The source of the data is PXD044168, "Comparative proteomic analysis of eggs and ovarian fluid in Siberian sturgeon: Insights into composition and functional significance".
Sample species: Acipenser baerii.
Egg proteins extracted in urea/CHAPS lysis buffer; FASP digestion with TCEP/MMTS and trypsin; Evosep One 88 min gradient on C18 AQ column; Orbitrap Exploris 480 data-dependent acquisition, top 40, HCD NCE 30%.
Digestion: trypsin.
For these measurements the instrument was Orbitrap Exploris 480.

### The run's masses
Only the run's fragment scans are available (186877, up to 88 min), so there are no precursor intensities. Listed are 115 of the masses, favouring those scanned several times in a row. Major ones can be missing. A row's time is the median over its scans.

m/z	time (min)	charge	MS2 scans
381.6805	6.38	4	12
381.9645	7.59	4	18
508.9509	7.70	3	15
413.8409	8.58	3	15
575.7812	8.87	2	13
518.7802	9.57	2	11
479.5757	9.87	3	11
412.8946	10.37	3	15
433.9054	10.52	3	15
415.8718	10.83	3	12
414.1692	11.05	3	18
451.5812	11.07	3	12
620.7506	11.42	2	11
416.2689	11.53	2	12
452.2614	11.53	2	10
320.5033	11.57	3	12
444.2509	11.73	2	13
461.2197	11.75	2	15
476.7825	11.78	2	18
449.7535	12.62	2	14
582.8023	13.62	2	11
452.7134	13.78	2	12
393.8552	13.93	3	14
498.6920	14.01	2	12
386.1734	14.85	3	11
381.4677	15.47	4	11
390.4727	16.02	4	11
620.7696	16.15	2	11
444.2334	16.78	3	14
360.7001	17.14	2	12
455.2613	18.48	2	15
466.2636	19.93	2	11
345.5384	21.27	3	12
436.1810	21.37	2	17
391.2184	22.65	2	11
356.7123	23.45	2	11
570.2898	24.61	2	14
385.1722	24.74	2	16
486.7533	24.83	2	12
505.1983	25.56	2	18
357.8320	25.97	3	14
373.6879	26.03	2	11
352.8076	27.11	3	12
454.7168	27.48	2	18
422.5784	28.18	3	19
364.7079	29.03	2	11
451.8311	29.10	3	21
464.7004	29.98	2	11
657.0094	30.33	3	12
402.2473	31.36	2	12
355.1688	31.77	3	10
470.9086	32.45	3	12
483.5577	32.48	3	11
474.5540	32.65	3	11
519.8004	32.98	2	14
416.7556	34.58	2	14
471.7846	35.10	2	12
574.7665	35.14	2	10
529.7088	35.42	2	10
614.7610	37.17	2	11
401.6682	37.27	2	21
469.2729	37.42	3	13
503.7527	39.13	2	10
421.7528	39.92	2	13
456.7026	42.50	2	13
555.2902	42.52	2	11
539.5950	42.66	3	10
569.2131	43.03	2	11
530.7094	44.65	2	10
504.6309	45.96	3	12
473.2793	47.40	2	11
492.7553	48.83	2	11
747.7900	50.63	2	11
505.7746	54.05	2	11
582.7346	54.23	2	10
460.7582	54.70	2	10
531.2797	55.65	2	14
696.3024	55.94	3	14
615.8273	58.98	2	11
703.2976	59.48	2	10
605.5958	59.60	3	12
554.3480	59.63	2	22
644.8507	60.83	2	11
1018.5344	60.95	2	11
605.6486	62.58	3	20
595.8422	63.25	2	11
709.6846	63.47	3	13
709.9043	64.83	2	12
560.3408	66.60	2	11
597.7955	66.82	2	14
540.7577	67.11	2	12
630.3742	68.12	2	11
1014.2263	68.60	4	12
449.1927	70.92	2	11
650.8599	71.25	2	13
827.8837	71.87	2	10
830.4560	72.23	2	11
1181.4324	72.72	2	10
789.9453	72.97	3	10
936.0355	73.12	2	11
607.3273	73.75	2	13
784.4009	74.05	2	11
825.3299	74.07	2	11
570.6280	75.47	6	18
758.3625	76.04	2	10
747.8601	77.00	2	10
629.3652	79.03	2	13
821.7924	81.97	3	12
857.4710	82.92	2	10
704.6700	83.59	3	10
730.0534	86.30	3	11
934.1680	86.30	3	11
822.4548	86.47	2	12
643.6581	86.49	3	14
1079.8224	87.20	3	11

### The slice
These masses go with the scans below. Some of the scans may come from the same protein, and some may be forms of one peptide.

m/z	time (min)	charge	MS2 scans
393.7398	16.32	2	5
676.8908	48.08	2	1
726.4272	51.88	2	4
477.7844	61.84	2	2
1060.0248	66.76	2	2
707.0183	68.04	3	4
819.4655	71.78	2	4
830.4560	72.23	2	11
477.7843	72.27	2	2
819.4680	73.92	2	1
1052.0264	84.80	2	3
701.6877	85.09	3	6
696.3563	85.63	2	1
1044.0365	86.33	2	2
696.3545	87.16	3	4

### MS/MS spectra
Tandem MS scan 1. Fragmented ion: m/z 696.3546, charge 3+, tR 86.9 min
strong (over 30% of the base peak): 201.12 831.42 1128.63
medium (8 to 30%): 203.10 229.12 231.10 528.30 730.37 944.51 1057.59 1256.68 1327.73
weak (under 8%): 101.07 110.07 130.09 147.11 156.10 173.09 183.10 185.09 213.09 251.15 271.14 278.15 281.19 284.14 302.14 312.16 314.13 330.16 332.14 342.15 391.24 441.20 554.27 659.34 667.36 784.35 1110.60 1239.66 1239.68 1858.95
Candidate: DITETEAAQALLTAMHLMK, probability 99%
What each peak is: imm(Q) at 101.07, imm(H) at 110.07, y1-NH3 at 130.09, y1 at 147.11, int. TA at 173.09, a2 at 201.12, int. TE-CO at 203.10, int. TE-H2O at 213.09, b2 at 229.12, int. TE at 231.10, int. HL at 251.15, int. AAQ at 271.14, y2 at 278.15, b3-H2O at 312.16, int. TET-H2O at 314.13, b3 at 330.16, int. TET at 332.14, y3 at 391.24, b4-H2O at 441.20, y4 at 528.30, y5 at 659.34, y6 at 730.37, y7 at 831.42, y8 at 944.51, y9 at 1057.59, y10 at 1128.63, y11-NH3 at 1239.66, y11 at 1256.68, y12 at 1327.73, y17 at 1858.95

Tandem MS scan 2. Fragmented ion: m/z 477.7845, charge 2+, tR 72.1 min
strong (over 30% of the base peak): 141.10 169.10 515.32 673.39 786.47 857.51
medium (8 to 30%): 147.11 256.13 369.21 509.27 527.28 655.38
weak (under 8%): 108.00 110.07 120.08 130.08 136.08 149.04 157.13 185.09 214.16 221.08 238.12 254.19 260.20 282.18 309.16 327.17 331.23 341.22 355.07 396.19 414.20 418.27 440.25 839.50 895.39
Candidate: PAIGTPSALK, probability 99%
What each peak is: a2 at 141.10, y1 at 147.11, b2 at 169.10, int. PS at 185.09, int. GTP-H2O at 238.12, a3 at 254.19, int. GTP at 256.13, y2 at 260.20, b3 at 282.18, y3 at 331.23, y4 at 418.27, b5 at 440.25, y5 at 515.32, y7-H2O at 655.38, y7 at 673.39, y8 at 786.47, y9-H2O at 839.50, y9 at 857.51

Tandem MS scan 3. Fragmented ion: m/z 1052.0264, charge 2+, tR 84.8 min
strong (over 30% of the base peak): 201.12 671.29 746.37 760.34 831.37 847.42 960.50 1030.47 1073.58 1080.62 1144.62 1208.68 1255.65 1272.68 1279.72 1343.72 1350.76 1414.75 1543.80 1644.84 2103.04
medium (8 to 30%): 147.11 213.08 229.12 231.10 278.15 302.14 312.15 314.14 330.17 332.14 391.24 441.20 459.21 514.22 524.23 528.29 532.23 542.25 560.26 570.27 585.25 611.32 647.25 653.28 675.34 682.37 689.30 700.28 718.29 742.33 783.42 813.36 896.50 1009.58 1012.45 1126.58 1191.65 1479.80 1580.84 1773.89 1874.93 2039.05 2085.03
Compared with scan 1, the neutral mass is about 16.00 Da heavier. Recurring here: that scan's b2, b3, y1, y2, y3 and y4. Shifted by that mass: that scan's y5 to 675.34, y6 to 746.37, y7 to 847.42, y8 to 960.50, y9 to 1073.58.
Candidate: DITETEAAQALLTAM[Oxidation]HLMK, probability 99%
What each peak is: y1 at 147.11, a2 at 201.12, int. TE-H2O at 213.08, b2 at 229.12, int. TE at 231.10, y2 at 278.15, int. TEA at 302.14, b3-H2O at 312.15, int. TET-H2O at 314.14, b3 at 330.17, int. TET at 332.14, y3 at 391.24, b4-H2O at 441.20, b4 at 459.21, y4 at 528.29, b5-H2O at 542.25, b5 at 560.26, b6-H2O at 671.29, y5 at 675.34, y6-CH4SO at 682.37, b6 at 689.30, b7-H2O at 742.33, y6 at 746.37, b7 at 760.34, y7-CH4SO at 783.42, b8-H2O at 813.36, b8 at 831.37, y7 at 847.42, y8-CH4SO at 896.50, y8 at 960.50, y9-CH4SO at 1009.58, b10-H2O at 1012.45, b10 at 1030.47, y9 at 1073.58, y10-CH4SO at 1080.62, y10 at 1144.62, y11-CH4SO at 1208.68, y11-NH3 at 1255.65, y11 at 1272.68, y12-CH4SO at 1279.72, y12 at 1343.72, y13-CH4SO at 1350.76, y13 at 1414.75, y14-CH4SO at 1479.80, y14 at 1543.80, y15-CH4SO at 1580.84, y15 at 1644.84, y16 at 1773.89, y17 at 1874.93, precursor at 2103.04

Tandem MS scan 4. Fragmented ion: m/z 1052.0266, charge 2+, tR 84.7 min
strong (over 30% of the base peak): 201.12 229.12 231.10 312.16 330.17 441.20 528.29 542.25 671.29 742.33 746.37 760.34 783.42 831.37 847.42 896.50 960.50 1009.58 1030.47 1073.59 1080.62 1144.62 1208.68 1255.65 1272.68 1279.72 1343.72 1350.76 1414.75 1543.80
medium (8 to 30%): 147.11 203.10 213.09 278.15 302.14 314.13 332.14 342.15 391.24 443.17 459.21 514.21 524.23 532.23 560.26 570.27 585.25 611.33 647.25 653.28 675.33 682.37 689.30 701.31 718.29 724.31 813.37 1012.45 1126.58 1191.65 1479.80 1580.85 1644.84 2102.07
The same precursor as scan 3 and at about the same time. Recurring here: scan 3's y8, y9, y10, y11, y12, y13, y14 and y15.
Candidate: DITETEAAQALLTAM[Oxidation]HLMK, probability 99%
What each peak is: y1 at 147.11, a2 at 201.12, int. TE-CO at 203.10, int. TE-H2O at 213.09, b2 at 229.12, int. TE at 231.10, b3-H2O at 312.16, int. TET-H2O at 314.13, b3 at 330.17, int. TET at 332.14, y3 at 391.24, b4-H2O at 441.20, b4 at 459.21, y4 at 528.29, b5-H2O at 542.25, b5 at 560.26, b6-H2O at 671.29, y5 at 675.33, y6-CH4SO at 682.37, b6 at 689.30, b7-H2O at 742.33, y6 at 746.37, b7 at 760.34, y7-CH4SO at 783.42, b8-H2O at 813.37, b8 at 831.37, y7 at 847.42, y8-CH4SO at 896.50, y8 at 960.50, y9-CH4SO at 1009.58, b10-H2O at 1012.45, b10 at 1030.47, y9 at 1073.59, y10-CH4SO at 1080.62, y10 at 1144.62, y11-CH4SO at 1208.68, y11-NH3 at 1255.65, y11 at 1272.68, y12-CH4SO at 1279.72, y12 at 1343.72, y13-CH4SO at 1350.76, y13 at 1414.75, y14-CH4SO at 1479.80, y14 at 1543.80, y15-CH4SO at 1580.85, y15 at 1644.84

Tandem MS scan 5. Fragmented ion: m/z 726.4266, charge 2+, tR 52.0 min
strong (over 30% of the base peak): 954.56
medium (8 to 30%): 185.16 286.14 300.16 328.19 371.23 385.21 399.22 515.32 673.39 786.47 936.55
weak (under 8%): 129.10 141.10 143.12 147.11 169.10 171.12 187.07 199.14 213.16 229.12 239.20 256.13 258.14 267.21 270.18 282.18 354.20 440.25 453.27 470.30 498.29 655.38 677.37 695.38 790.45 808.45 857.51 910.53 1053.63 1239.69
Compared with scan 2, the neutral mass is about 497.28 Da heavier. The peaks in common include scan 2's y1, y5, y7, y8 and y9.
Candidate: VLDAVPAIGTPSALK, probability 99%
What each peak is: y1-H2O at 129.10, int. PA-CO at 141.10, y1 at 147.11, int. PA at 169.10, a2 at 185.16, int. DA at 187.07, b2 at 213.16, int. LD at 229.12, int. GTP at 256.13, int. PAI at 282.18, int. DAV at 286.14, int. LDA at 300.16, b3 at 328.19, a4 at 371.23, b4 at 399.22, int. PAIGT at 440.25, a5 at 470.30, b5 at 498.29, y5 at 515.32, y7-H2O at 655.38, y7 at 673.39, y8 at 786.47, y9 at 857.51, y10-H2O at 936.55, y10 at 954.56, y11 at 1053.63, y13 at 1239.69

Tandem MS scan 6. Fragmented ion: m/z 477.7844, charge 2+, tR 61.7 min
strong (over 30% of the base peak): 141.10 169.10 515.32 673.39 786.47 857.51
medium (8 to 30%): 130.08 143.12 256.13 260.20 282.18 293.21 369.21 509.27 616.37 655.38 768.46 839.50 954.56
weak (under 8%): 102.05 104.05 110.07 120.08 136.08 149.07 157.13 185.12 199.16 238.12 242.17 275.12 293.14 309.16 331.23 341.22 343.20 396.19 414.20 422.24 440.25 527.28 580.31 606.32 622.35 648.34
The same precursor as scan 2, but 10 min earlier. Recurring here: scan 2's b3, b5, y2, y3, y5, y7, y8 and y9.
Candidate: PAIGTPSALK, probability 99%
What each peak is: y1-NH3 at 130.08, a2 at 141.10, b2 at 169.10, int. GTP-H2O at 238.12, int. GTP at 256.13, y2 at 260.20, b3 at 282.18, y3 at 331.23, int. AIGT at 343.20, int. IGTP at 369.21, b5-H2O at 422.24, b5 at 440.25, y5 at 515.32, b7-H2O at 606.32, y6 at 616.37, y7-H2O at 655.38, y7 at 673.39, y8-H2O at 768.46, y8 at 786.47, y9-H2O at 839.50, y9 at 857.51, precursor at 954.56

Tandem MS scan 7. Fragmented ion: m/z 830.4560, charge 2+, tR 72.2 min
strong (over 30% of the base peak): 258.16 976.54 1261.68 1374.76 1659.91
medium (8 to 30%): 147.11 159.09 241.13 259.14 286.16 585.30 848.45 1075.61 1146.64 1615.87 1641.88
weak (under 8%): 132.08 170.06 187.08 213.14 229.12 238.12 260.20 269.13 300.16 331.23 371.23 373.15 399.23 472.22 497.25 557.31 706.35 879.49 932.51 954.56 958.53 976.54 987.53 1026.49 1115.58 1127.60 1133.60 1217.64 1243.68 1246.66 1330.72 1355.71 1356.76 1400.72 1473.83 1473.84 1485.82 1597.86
Candidate: no reliable match

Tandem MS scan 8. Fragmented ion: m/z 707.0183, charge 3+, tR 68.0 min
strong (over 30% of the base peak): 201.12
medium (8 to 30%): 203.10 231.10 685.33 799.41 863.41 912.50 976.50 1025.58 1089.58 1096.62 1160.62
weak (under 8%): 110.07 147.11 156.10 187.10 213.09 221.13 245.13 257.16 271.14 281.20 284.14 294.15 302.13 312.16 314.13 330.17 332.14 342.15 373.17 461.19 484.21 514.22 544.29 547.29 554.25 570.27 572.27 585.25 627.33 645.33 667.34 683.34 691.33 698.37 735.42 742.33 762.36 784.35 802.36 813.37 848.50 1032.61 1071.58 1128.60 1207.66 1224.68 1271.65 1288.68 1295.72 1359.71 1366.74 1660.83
Compared with scan 4, the neutral mass is about 15.99 Da heavier. The peaks in common include that scan's b3. Shifted by that mass: scan 4's y4 to 544.29, y5 to 691.33, y6 to 762.36, y7 to 863.41, y8 to 976.50.
Candidate: DITETEAAQALLTAM[Oxidation]HLM[Oxidation]K, probability 99%
What each peak is: imm(H) at 110.07, a2 at 201.12, int. TE-CO at 203.10, int. TE-H2O at 213.09, int. TE at 231.10, int. AAQ at 271.14, y2 at 294.15, int. TEA at 302.13, b3-H2O at 312.16, int. TET-H2O at 314.13, b3 at 330.17, int. TET at 332.14, y6-NH3²⁺ at 373.17, int. TETE at 461.19, y4 at 544.29, y5-CH4SO at 627.33, y5 at 691.33, y6-CH4SO at 698.37, b7-H2O at 742.33, y6 at 762.36, y7-CH4SO at 799.41, b8-H2O at 813.37, y7 at 863.41, y8-CH4SO at 912.50, y8 at 976.50, y9-CH4SO at 1025.58, y9-H2O at 1071.58, y9 at 1089.58, y10-CH4SO at 1096.62, y10 at 1160.62, y11-CH4SO at 1224.68, y11-NH3 at 1271.65, y11 at 1288.68, y12-CH4SO at 1295.72, y12 at 1359.71, y15 at 1660.83

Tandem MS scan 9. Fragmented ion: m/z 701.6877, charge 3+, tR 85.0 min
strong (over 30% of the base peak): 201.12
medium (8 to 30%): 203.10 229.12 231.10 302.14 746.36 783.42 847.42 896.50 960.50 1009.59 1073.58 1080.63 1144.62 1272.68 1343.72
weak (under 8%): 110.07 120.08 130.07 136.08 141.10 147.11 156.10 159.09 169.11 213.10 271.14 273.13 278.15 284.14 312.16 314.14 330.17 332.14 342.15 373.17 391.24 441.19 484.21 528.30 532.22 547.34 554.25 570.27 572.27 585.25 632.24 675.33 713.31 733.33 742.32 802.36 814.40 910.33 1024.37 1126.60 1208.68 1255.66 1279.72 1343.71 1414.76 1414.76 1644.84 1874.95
Same neutral mass as scan 4, in a different charge state and at about the same time. Recurring here: that scan's y7, y8, y9, y10, y11, y12, y13 and y15.
Candidate: DITETEAAQALLTAM[Oxidation]HLMK, probability 99%
What each peak is: imm(H) at 110.07, y1 at 147.11, a2 at 201.12, int. TE-CO at 203.10, b2 at 229.12, int. TE at 231.10, int. AAQ at 271.14, y2 at 278.15, b3-H2O at 312.16, b3 at 330.17, int. TET at 332.14, int. TEAA at 373.17, y3 at 391.24, b4-H2O at 441.19, y4 at 528.30, y5 at 675.33, b7-H2O at 742.32, y6 at 746.36, y7-CH4SO at 783.42, y7 at 847.42, y8-CH4SO at 896.50, y8 at 960.50, y9-CH4SO at 1009.59, y9 at 1073.58, y10-CH4SO at 1080.63, y10-H2O at 1126.60, y10 at 1144.62, y11-CH4SO at 1208.68, y11-NH3 at 1255.66, y11 at 1272.68, y12-CH4SO at 1279.72, y12 at 1343.71, y13 at 1414.76, y15 at 1644.84, y17 at 1874.95

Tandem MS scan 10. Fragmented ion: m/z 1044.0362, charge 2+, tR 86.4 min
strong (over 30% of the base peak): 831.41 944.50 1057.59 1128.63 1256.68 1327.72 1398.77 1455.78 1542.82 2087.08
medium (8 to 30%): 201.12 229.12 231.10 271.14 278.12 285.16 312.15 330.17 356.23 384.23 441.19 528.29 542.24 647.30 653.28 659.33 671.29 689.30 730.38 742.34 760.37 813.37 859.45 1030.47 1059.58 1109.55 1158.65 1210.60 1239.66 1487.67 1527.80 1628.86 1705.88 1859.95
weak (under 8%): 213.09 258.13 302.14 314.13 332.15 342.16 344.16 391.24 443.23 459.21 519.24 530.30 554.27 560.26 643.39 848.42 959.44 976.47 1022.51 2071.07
The same neutral mass as scan 1, in a different charge state and at about the same time. Shared peaks include that scan's y5, y6, y7, y8, y9, y10, y11 and y12.
Candidate: DITETEAAQALLTAMHLMK, probability 90%
What each peak is: a2 at 201.12, int. TE-H2O at 213.09, b2 at 229.12, int. TE at 231.10, int. AAQ at 271.14, b3-H2O at 312.15, int. TET-H2O at 314.13, b3 at 330.17, int. TET at 332.15, int. AQAL at 384.23, y3 at 391.24, b4-H2O at 441.19, b4 at 459.21, y4 at 528.29, b5-H2O at 542.24, b5 at 560.26, y5 at 659.33, b6-H2O at 671.29, b6 at 689.30, y6 at 730.38, b7-H2O at 742.34, b8-H2O at 813.37, y7 at 831.41, y8 at 944.50, b9 at 959.44, b10 at 1030.47, y9 at 1057.59, y10 at 1128.63, y11-NH3 at 1239.66, y11 at 1256.68, y12 at 1327.72, y13 at 1398.77, y14 at 1527.80, y15 at 1628.86

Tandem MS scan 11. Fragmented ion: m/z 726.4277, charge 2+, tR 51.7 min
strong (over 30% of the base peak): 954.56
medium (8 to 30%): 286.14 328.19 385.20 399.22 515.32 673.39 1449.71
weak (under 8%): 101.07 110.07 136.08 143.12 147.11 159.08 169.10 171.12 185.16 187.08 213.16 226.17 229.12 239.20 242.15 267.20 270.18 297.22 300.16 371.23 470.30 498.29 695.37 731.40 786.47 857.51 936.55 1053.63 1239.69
Same precursor as scan 5 and at about the same time. Recurring here: scan 5's y1, y5, y7, y8, y9, y10, y11 and y13.
Candidate: VLDAVPAIGTPSALK, probability 99%
What each peak is: y1 at 147.11, int. PA at 169.10, a2 at 185.16, b2 at 213.16, int. LD at 229.12, int. AIG at 242.15, int. DAV at 286.14, b3 at 328.19, b4 at 399.22, a5 at 470.30, b5 at 498.29, y5 at 515.32, y7 at 673.39, y8 at 786.47, y9 at 857.51, y10-H2O at 936.55, y10 at 954.56, y11 at 1053.63, y13 at 1239.69

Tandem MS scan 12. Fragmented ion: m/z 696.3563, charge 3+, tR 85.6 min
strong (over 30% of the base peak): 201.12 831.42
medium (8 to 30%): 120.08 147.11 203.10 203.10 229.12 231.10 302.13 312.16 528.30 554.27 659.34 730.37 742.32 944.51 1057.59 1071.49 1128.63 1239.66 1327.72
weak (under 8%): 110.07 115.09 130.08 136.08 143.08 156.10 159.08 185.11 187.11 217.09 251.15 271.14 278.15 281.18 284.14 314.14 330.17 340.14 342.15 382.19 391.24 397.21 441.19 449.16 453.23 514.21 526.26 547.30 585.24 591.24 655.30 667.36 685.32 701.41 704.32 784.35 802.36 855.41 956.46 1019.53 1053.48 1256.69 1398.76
The same precursor as scan 1. The peaks in common include that scan's y5, y6, y7, y8, y9, y10, y11 and y12.
Candidate: DITETEAAQALLTAMHLMK, probability 99%
What each peak is: imm(H) at 110.07, y1 at 147.11, a2 at 201.12, int. TE-CO at 203.10, b2 at 229.12, int. TE at 231.10, int. HL at 251.15, int. AAQ at 271.14, y2 at 278.15, b3-H2O at 312.16, b3 at 330.17, int. AMH at 340.14, int. MHL at 382.19, y3 at 391.24, b4-H2O at 441.19, int. AMHL at 453.23, y4 at 528.30, y5 at 659.34, y6 at 730.37, b7-H2O at 742.32, y7 at 831.42, y8 at 944.51, y9 at 1057.59, y10 at 1128.63, y11-NH3 at 1239.66, y11 at 1256.69, y12 at 1327.72, y13 at 1398.76

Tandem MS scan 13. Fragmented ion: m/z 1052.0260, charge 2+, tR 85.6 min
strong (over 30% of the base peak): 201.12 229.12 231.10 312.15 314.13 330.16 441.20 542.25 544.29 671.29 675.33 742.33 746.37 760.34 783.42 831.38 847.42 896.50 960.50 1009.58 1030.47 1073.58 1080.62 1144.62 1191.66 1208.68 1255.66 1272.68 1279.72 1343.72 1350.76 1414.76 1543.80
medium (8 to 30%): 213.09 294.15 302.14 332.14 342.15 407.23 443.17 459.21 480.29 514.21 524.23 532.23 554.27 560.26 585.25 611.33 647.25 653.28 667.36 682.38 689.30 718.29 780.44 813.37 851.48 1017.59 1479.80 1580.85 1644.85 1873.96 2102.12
Same precursor as scan 3. A modification may sit on another residue here, which would move the fragments between the two sites. The peaks in common include that scan's y8, y9, y10, y11, y12, y13, y14 and y15.
Candidate: DITETEAAQALLTAMHLM[Oxidation]K, probability 99%
What each peak is: a2 at 201.12, int. TE-H2O at 213.09, b2 at 229.12, int. TE at 231.10, y2 at 294.15, b3-H2O at 312.15, int. TET-H2O at 314.13, b3 at 330.16, int. TET at 332.14, b4-H2O at 441.20, b4 at 459.21, y4-CH4SO at 480.29, b5-H2O at 542.25, y4 at 544.29, b5 at 560.26, b6-H2O at 671.29, y5 at 675.33, y6-CH4SO at 682.38, b6 at 689.30, b7-H2O at 742.33, y6 at 746.37, b7 at 760.34, y7-CH4SO at 783.42, b8-H2O at 813.37, b8 at 831.38, y7 at 847.42, y8-CH4SO at 896.50, y8 at 960.50, y9-CH4SO at 1009.58, b10 at 1030.47, y9 at 1073.58, y10-CH4SO at 1080.62, y10 at 1144.62, y11-CH4SO at 1208.68, y11-NH3 at 1255.66, y11 at 1272.68, y12-CH4SO at 1279.72, y12 at 1343.72, y13-CH4SO at 1350.76, y13 at 1414.76, y14-CH4SO at 1479.80, y14 at 1543.80, y15-CH4SO at 1580.85, y15 at 1644.85

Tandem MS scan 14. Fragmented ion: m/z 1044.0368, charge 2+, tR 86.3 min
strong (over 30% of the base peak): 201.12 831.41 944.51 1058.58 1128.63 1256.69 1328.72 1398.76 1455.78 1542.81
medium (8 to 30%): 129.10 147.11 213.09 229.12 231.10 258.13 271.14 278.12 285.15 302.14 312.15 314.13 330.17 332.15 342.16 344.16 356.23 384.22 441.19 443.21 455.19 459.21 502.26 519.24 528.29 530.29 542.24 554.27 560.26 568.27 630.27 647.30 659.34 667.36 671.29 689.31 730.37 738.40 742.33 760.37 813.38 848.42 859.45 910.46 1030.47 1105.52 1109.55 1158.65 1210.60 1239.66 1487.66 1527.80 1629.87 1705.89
Same precursor as scan 10 and at about the same time. The peaks in common include that scan's y4, y5, y6, y8, y10, y11, y13 and y14.
Candidate: DITETEAAQALLTAMHLMK, probability 90%
What each peak is: y1-H2O at 129.10, y1 at 147.11, a2 at 201.12, int. TE-H2O at 213.09, b2 at 229.12, int. TE at 231.10, int. AAQ at 271.14, int. TEA at 302.14, b3-H2O at 312.15, int. TET-H2O at 314.13, b3 at 330.17, int. TET at 332.15, int. TAMH at 441.19, b4 at 459.21, y4 at 528.29, b5-H2O at 542.24, b5 at 560.26, y5 at 659.34, b6-H2O at 671.29, y6 at 730.37, b7-H2O at 742.33, y8 at 944.51, b10 at 1030.47, y10 at 1128.63, y11-NH3 at 1239.66, y11 at 1256.69, y13 at 1398.76, y14 at 1527.80

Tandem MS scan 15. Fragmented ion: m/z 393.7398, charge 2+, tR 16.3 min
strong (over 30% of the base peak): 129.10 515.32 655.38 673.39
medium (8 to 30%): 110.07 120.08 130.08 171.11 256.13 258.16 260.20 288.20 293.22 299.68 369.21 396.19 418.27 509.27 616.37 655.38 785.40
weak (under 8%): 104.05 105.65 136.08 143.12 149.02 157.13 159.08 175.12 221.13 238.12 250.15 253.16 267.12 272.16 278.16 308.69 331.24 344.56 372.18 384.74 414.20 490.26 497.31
Compared with scan 6, the neutral mass is about 168.09 Da lighter. Shared peaks include scan 6's y2, y3, y5, y6 and y7.
Candidate: IGTPSALK, probability 99%
What each peak is: y1-H2O at 129.10, a2 at 143.12, int. GT at 159.08, b2 at 171.11, int. GTP-H2O at 238.12, int. GTP at 256.13, y5²⁺ at 258.16, y2 at 260.20, y6-H2O²⁺ at 299.68, y6²⁺ at 308.69, y3 at 331.24, b4 at 369.21, precursor-H2O²⁺ at 384.74, y4 at 418.27, y5-H2O at 497.31, b6-H2O at 509.27, y5 at 515.32, y6 at 616.37, y7-H2O at 655.38, y7 at 673.39

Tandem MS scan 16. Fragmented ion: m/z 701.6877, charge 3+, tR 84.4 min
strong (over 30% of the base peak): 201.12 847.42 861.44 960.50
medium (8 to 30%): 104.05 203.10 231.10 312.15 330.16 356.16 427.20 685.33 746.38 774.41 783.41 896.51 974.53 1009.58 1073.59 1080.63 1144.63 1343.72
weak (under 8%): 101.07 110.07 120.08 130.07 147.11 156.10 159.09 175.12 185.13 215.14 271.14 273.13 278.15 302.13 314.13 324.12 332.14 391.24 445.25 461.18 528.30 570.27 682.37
Same precursor as scan 9. Shared peaks include that scan's y3, y4, y6, y7, y8, y9, y10 and y12.
Candidate: DITETEAAQALLTAM[Oxidation]HLMK, probability 99%
What each peak is: imm(Q) at 101.07, imm(M) at 104.05, imm(H) at 110.07, y1 at 147.11, int. AL at 185.13, a2 at 201.12, int. TE-CO at 203.10, int. IT at 215.14, int. TE at 231.10, int. AAQ at 271.14, y2 at 278.15, int. TEA at 302.13, b3-H2O at 312.15, b3 at 330.16, int. TET at 332.14, y3 at 391.24, y4 at 528.30, y6 at 746.38, y7 at 847.42, y8-CH4SO at 896.51, y8 at 960.50, y9 at 1073.59, y10-CH4SO at 1080.63, y10 at 1144.63, y12 at 1343.72

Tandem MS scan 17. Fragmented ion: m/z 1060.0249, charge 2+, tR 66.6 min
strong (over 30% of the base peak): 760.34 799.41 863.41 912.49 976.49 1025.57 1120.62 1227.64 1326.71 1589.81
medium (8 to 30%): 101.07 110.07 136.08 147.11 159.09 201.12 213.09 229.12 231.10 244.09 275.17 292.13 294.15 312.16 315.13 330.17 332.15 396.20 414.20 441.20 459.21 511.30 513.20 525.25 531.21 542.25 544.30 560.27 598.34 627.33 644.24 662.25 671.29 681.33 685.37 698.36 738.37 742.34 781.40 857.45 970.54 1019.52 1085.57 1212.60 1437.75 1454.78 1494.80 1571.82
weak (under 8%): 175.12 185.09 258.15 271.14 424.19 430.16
Same neutral mass as scan 8, at another charge. Shared peaks include that scan's b3, y2, y4, y7 and y8.
Candidate: DITETEAAQALLTAM[Oxidation]HLM[Oxidation]K, probability 99%
What each peak is: imm(Q) at 101.07, imm(H) at 110.07, a2 at 201.12, b2 at 229.12, int. AAQ at 271.14, y2 at 294.15, b3-H2O at 312.16, b3 at 330.17, int. TET at 332.15, b4-H2O at 441.20, b4 at 459.21, b5-H2O at 542.25, y4 at 544.30, b5 at 560.27, y5-CH4SO at 627.33, b6-H2O at 671.29, b7-H2O at 742.34, b7 at 760.34, y7 at 863.41, y8 at 976.49

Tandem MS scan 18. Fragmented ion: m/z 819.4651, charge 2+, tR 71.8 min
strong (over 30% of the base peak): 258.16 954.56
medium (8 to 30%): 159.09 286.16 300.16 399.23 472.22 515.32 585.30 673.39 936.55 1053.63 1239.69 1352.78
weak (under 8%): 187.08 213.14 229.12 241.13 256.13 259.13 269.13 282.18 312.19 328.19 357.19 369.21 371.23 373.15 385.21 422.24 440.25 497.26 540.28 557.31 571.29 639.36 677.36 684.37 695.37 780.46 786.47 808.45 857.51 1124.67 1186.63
Against scan 11, this peptide measures about 186.07 Da heavier. The peaks in common include that scan's y5, y7, y8, y9, y10, y11 and y13. Moved by the same mass: that scan's b4 to 585.30 (b5 here), b5 to 684.37 (b6 here).
Candidate: WVLDAVPAIGTPSALK, probability 99%
What each peak is: imm(W) at 159.09, int. LD at 229.12, int. GTP at 256.13, a2 at 258.16, int. PAI at 282.18, b2 at 286.16, int. LDA at 300.16, int. VLD at 328.19, int. IGTP at 369.21, int. VLDA at 399.23, int. PAIGT at 440.25, y5 at 515.32, a5 at 557.31, b5 at 585.30, y7 at 673.39, b6 at 684.37, y8 at 786.47, y9 at 857.51, y10-H2O at 936.55, y10 at 954.56, y11 at 1053.63, y12 at 1124.67, y13 at 1239.69, y14 at 1352.78

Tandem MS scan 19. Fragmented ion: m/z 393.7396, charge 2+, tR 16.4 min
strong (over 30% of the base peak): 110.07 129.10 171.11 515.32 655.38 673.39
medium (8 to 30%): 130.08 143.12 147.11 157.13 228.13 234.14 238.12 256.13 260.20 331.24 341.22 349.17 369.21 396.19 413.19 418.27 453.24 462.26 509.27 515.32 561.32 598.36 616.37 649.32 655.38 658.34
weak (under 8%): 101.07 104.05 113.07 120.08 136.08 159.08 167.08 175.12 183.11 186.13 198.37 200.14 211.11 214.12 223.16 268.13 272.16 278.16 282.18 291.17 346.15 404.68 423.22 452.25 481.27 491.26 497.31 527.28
Same precursor as scan 15 and at about the same time. The peaks in common include that scan's b2, b4, y2, y3, y4, y5, y6 and y7.
Candidate: IGTPSALK, probability 99%
What each peak is: y1-H2O at 129.10, a2 at 143.12, y1 at 147.11, int. GT at 159.08, b2 at 171.11, int. GTP-H2O at 238.12, int. GTP at 256.13, y2 at 260.20, b3 at 272.16, y3 at 331.24, a4 at 341.22, b4 at 369.21, y4 at 418.27, y5-H2O at 497.31, b6-H2O at 509.27, y5 at 515.32, b6 at 527.28, y6-H2O at 598.36, y6 at 616.37, y7-H2O at 655.38, y7 at 673.39

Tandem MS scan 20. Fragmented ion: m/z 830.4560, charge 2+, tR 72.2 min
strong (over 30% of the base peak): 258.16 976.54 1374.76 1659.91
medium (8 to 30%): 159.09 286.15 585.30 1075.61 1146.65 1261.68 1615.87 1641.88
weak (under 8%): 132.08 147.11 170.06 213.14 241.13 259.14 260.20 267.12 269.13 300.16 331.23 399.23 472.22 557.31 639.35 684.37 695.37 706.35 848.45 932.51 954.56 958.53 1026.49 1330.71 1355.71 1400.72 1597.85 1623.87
Candidate: no peptide assigned

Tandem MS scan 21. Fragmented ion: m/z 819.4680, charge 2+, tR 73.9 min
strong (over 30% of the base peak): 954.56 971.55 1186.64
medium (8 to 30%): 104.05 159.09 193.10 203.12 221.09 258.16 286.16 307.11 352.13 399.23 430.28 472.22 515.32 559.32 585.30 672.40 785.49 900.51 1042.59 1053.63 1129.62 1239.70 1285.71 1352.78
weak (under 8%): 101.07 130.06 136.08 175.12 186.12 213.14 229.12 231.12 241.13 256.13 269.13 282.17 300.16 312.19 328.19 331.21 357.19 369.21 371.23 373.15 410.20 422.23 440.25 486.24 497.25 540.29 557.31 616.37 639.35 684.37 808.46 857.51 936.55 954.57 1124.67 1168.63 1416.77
The same precursor as scan 18, but 2 min later. Shared peaks include scan 18's b6, y5, y9, y10, y11, y12, y13 and y14.
Candidate: WVLDAVPAIGTPSALK, probability 99%
What each peak is: imm(W) at 159.09, int. GTP at 256.13, a2 at 258.16, b2 at 286.16, int. LDA at 300.16, int. VLD at 328.19, int. IGTP at 369.21, int. VLDA at 399.23, y5 at 515.32, a5 at 557.31, b5 at 585.30, y6 at 616.37, b6 at 684.37, y9 at 857.51, y10-H2O at 936.55, y10 at 954.56, y11 at 1053.63, y12 at 1124.67, y13 at 1239.70, y14 at 1352.78
Probably co-isolated: GYMVGSAADLLEVGVR (2+), giving y1 at 175.12, b2 at 221.09, b3 at 352.13, y4 at 430.28, y5 at 559.32, y7 at 785.49, y8 at 900.51, y9 at 971.55, y10 at 1042.59, y11 at 1129.62, y12 at 1186.64, y13 at 1285.71

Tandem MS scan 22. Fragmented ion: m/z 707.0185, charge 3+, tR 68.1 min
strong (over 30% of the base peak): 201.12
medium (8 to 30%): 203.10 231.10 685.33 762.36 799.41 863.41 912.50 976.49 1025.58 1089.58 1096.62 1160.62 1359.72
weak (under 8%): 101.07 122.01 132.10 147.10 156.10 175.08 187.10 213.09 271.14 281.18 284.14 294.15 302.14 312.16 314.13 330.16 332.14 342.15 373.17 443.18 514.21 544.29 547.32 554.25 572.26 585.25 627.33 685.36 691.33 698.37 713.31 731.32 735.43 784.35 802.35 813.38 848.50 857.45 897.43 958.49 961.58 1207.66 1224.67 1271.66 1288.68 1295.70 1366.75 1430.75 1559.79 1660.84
Same precursor as scan 8 and at about the same time. Recurring here: scan 8's y6, y7, y8, y9, y10, y11, y12 and y15.
Candidate: DITETEAAQALLTAM[Oxidation]HLM[Oxidation]K, probability 99%
What each peak is: imm(Q) at 101.07, a2 at 201.12, int. TE-CO at 203.10, int. TE-H2O at 213.09, int. TE at 231.10, int. AAQ at 271.14, y2 at 294.15, int. TEA at 302.14, b3-H2O at 312.16, y6-NH3²⁺ at 373.17, y4 at 544.29, y5-CH4SO at 627.33, y5 at 691.33, y6 at 762.36, y7-CH4SO at 799.41, y7 at 863.41, y8-CH4SO at 912.50, y8-H2O at 958.49, y8 at 976.49, y9-CH4SO at 1025.58, y9 at 1089.58, y10-CH4SO at 1096.62, y10 at 1160.62, y11-CH4SO at 1224.67, y11-NH3 at 1271.66, y11 at 1288.68, y12 at 1359.72, y13-CH4SO at 1366.75, y13 at 1430.75, y14 at 1559.79, y15 at 1660.84

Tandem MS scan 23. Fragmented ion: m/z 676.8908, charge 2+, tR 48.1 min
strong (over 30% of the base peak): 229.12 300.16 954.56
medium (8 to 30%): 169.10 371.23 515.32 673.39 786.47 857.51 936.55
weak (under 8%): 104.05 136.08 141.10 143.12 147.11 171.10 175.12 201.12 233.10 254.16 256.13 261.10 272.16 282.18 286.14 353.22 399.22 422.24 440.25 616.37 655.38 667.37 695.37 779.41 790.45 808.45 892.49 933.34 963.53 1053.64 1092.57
Relative to scan 5, the neutral mass is about 99.07 Da lighter. Recurring here: that scan's y1, y5, y7, y8, y9 and y10. Shifted by that mass: that scan's b3 to 229.12 (b2 here), b4 to 300.16 (b3 here), b5 to 399.22 (b4 here).
Candidate: LDAVPAIGTPSALK, probability 99%
What each peak is: int. PA-CO at 141.10, y1 at 147.11, int. PA at 169.10, a2 at 201.12, b2 at 229.12, int. GTP at 256.13, a3 at 272.16, int. DAV at 286.14, b3 at 300.16, a4 at 371.23, b4 at 399.22, int. PAIGT at 440.25, y5 at 515.32, y6 at 616.37, y7-H2O at 655.38, y7 at 673.39, y8 at 786.47, y9 at 857.51, y10-H2O at 936.55, y10 at 954.56

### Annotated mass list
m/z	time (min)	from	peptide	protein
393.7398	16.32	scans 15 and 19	IGTPSALK	Vitellogenin-like (A0AAD8G1Q3)
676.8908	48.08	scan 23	LDAVPAIGTPSALK	Vitellogenin-like (A0AAD8G1Q3)
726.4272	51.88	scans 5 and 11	VLDAVPAIGTPSALK	Vitellogenin-like (A0AAD8G1Q3)
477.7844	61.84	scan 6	PAIGTPSALK	Vitellogenin-like (A0AAD8G1Q3)
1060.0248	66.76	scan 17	DITETEAAQALLTAM[Oxidation]HLM[Oxidation]K	Vitellogenin-like (A0AAD8G1Q3)
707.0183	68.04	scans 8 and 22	DITETEAAQALLTAM[Oxidation]HLM[Oxidation]K	Vitellogenin-like (A0AAD8G1Q3)
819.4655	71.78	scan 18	WVLDAVPAIGTPSALK	Vitellogenin-like (A0AAD8G1Q3)
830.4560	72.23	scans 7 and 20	unassigned	-
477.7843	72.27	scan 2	PAIGTPSALK	Vitellogenin-like (A0AAD8G1Q3)
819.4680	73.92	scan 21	WVLDAVPAIGTPSALK	Vitellogenin-like (A0AAD8G1Q3)
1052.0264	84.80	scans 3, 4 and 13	DITETEAAQALLTAMHLM[Oxidation]K	Vitellogenin-like (A0AAD8G1Q3)
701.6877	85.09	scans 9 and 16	DITETEAAQALLTAM[Oxidation]HLMK	Vitellogenin-like (A0AAD8G1Q3)
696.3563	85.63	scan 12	DITETEAAQALLTAMHLMK	Vitellogenin-like (A0AAD8G1Q3)
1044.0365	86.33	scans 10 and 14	DITETEAAQALLTAMHLMK	Vitellogenin-like (A0AAD8G1Q3)
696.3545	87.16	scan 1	DITETEAAQALLTAMHLMK	Vitellogenin-like (A0AAD8G1Q3)

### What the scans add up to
- Scans 1, 2, 3, 4, 5, 6, 8, 9, 10, 11, 12, 13, 14, 15, 16, 17, 18, 19, 21, 22 and 23: 6 peptides of Vitellogenin-like (AOXY_G13922, A0AAD8G1Q3, Acipenser oxyrinchus). These scans cover residues 364-379 and 389-407 of its 1749 residues.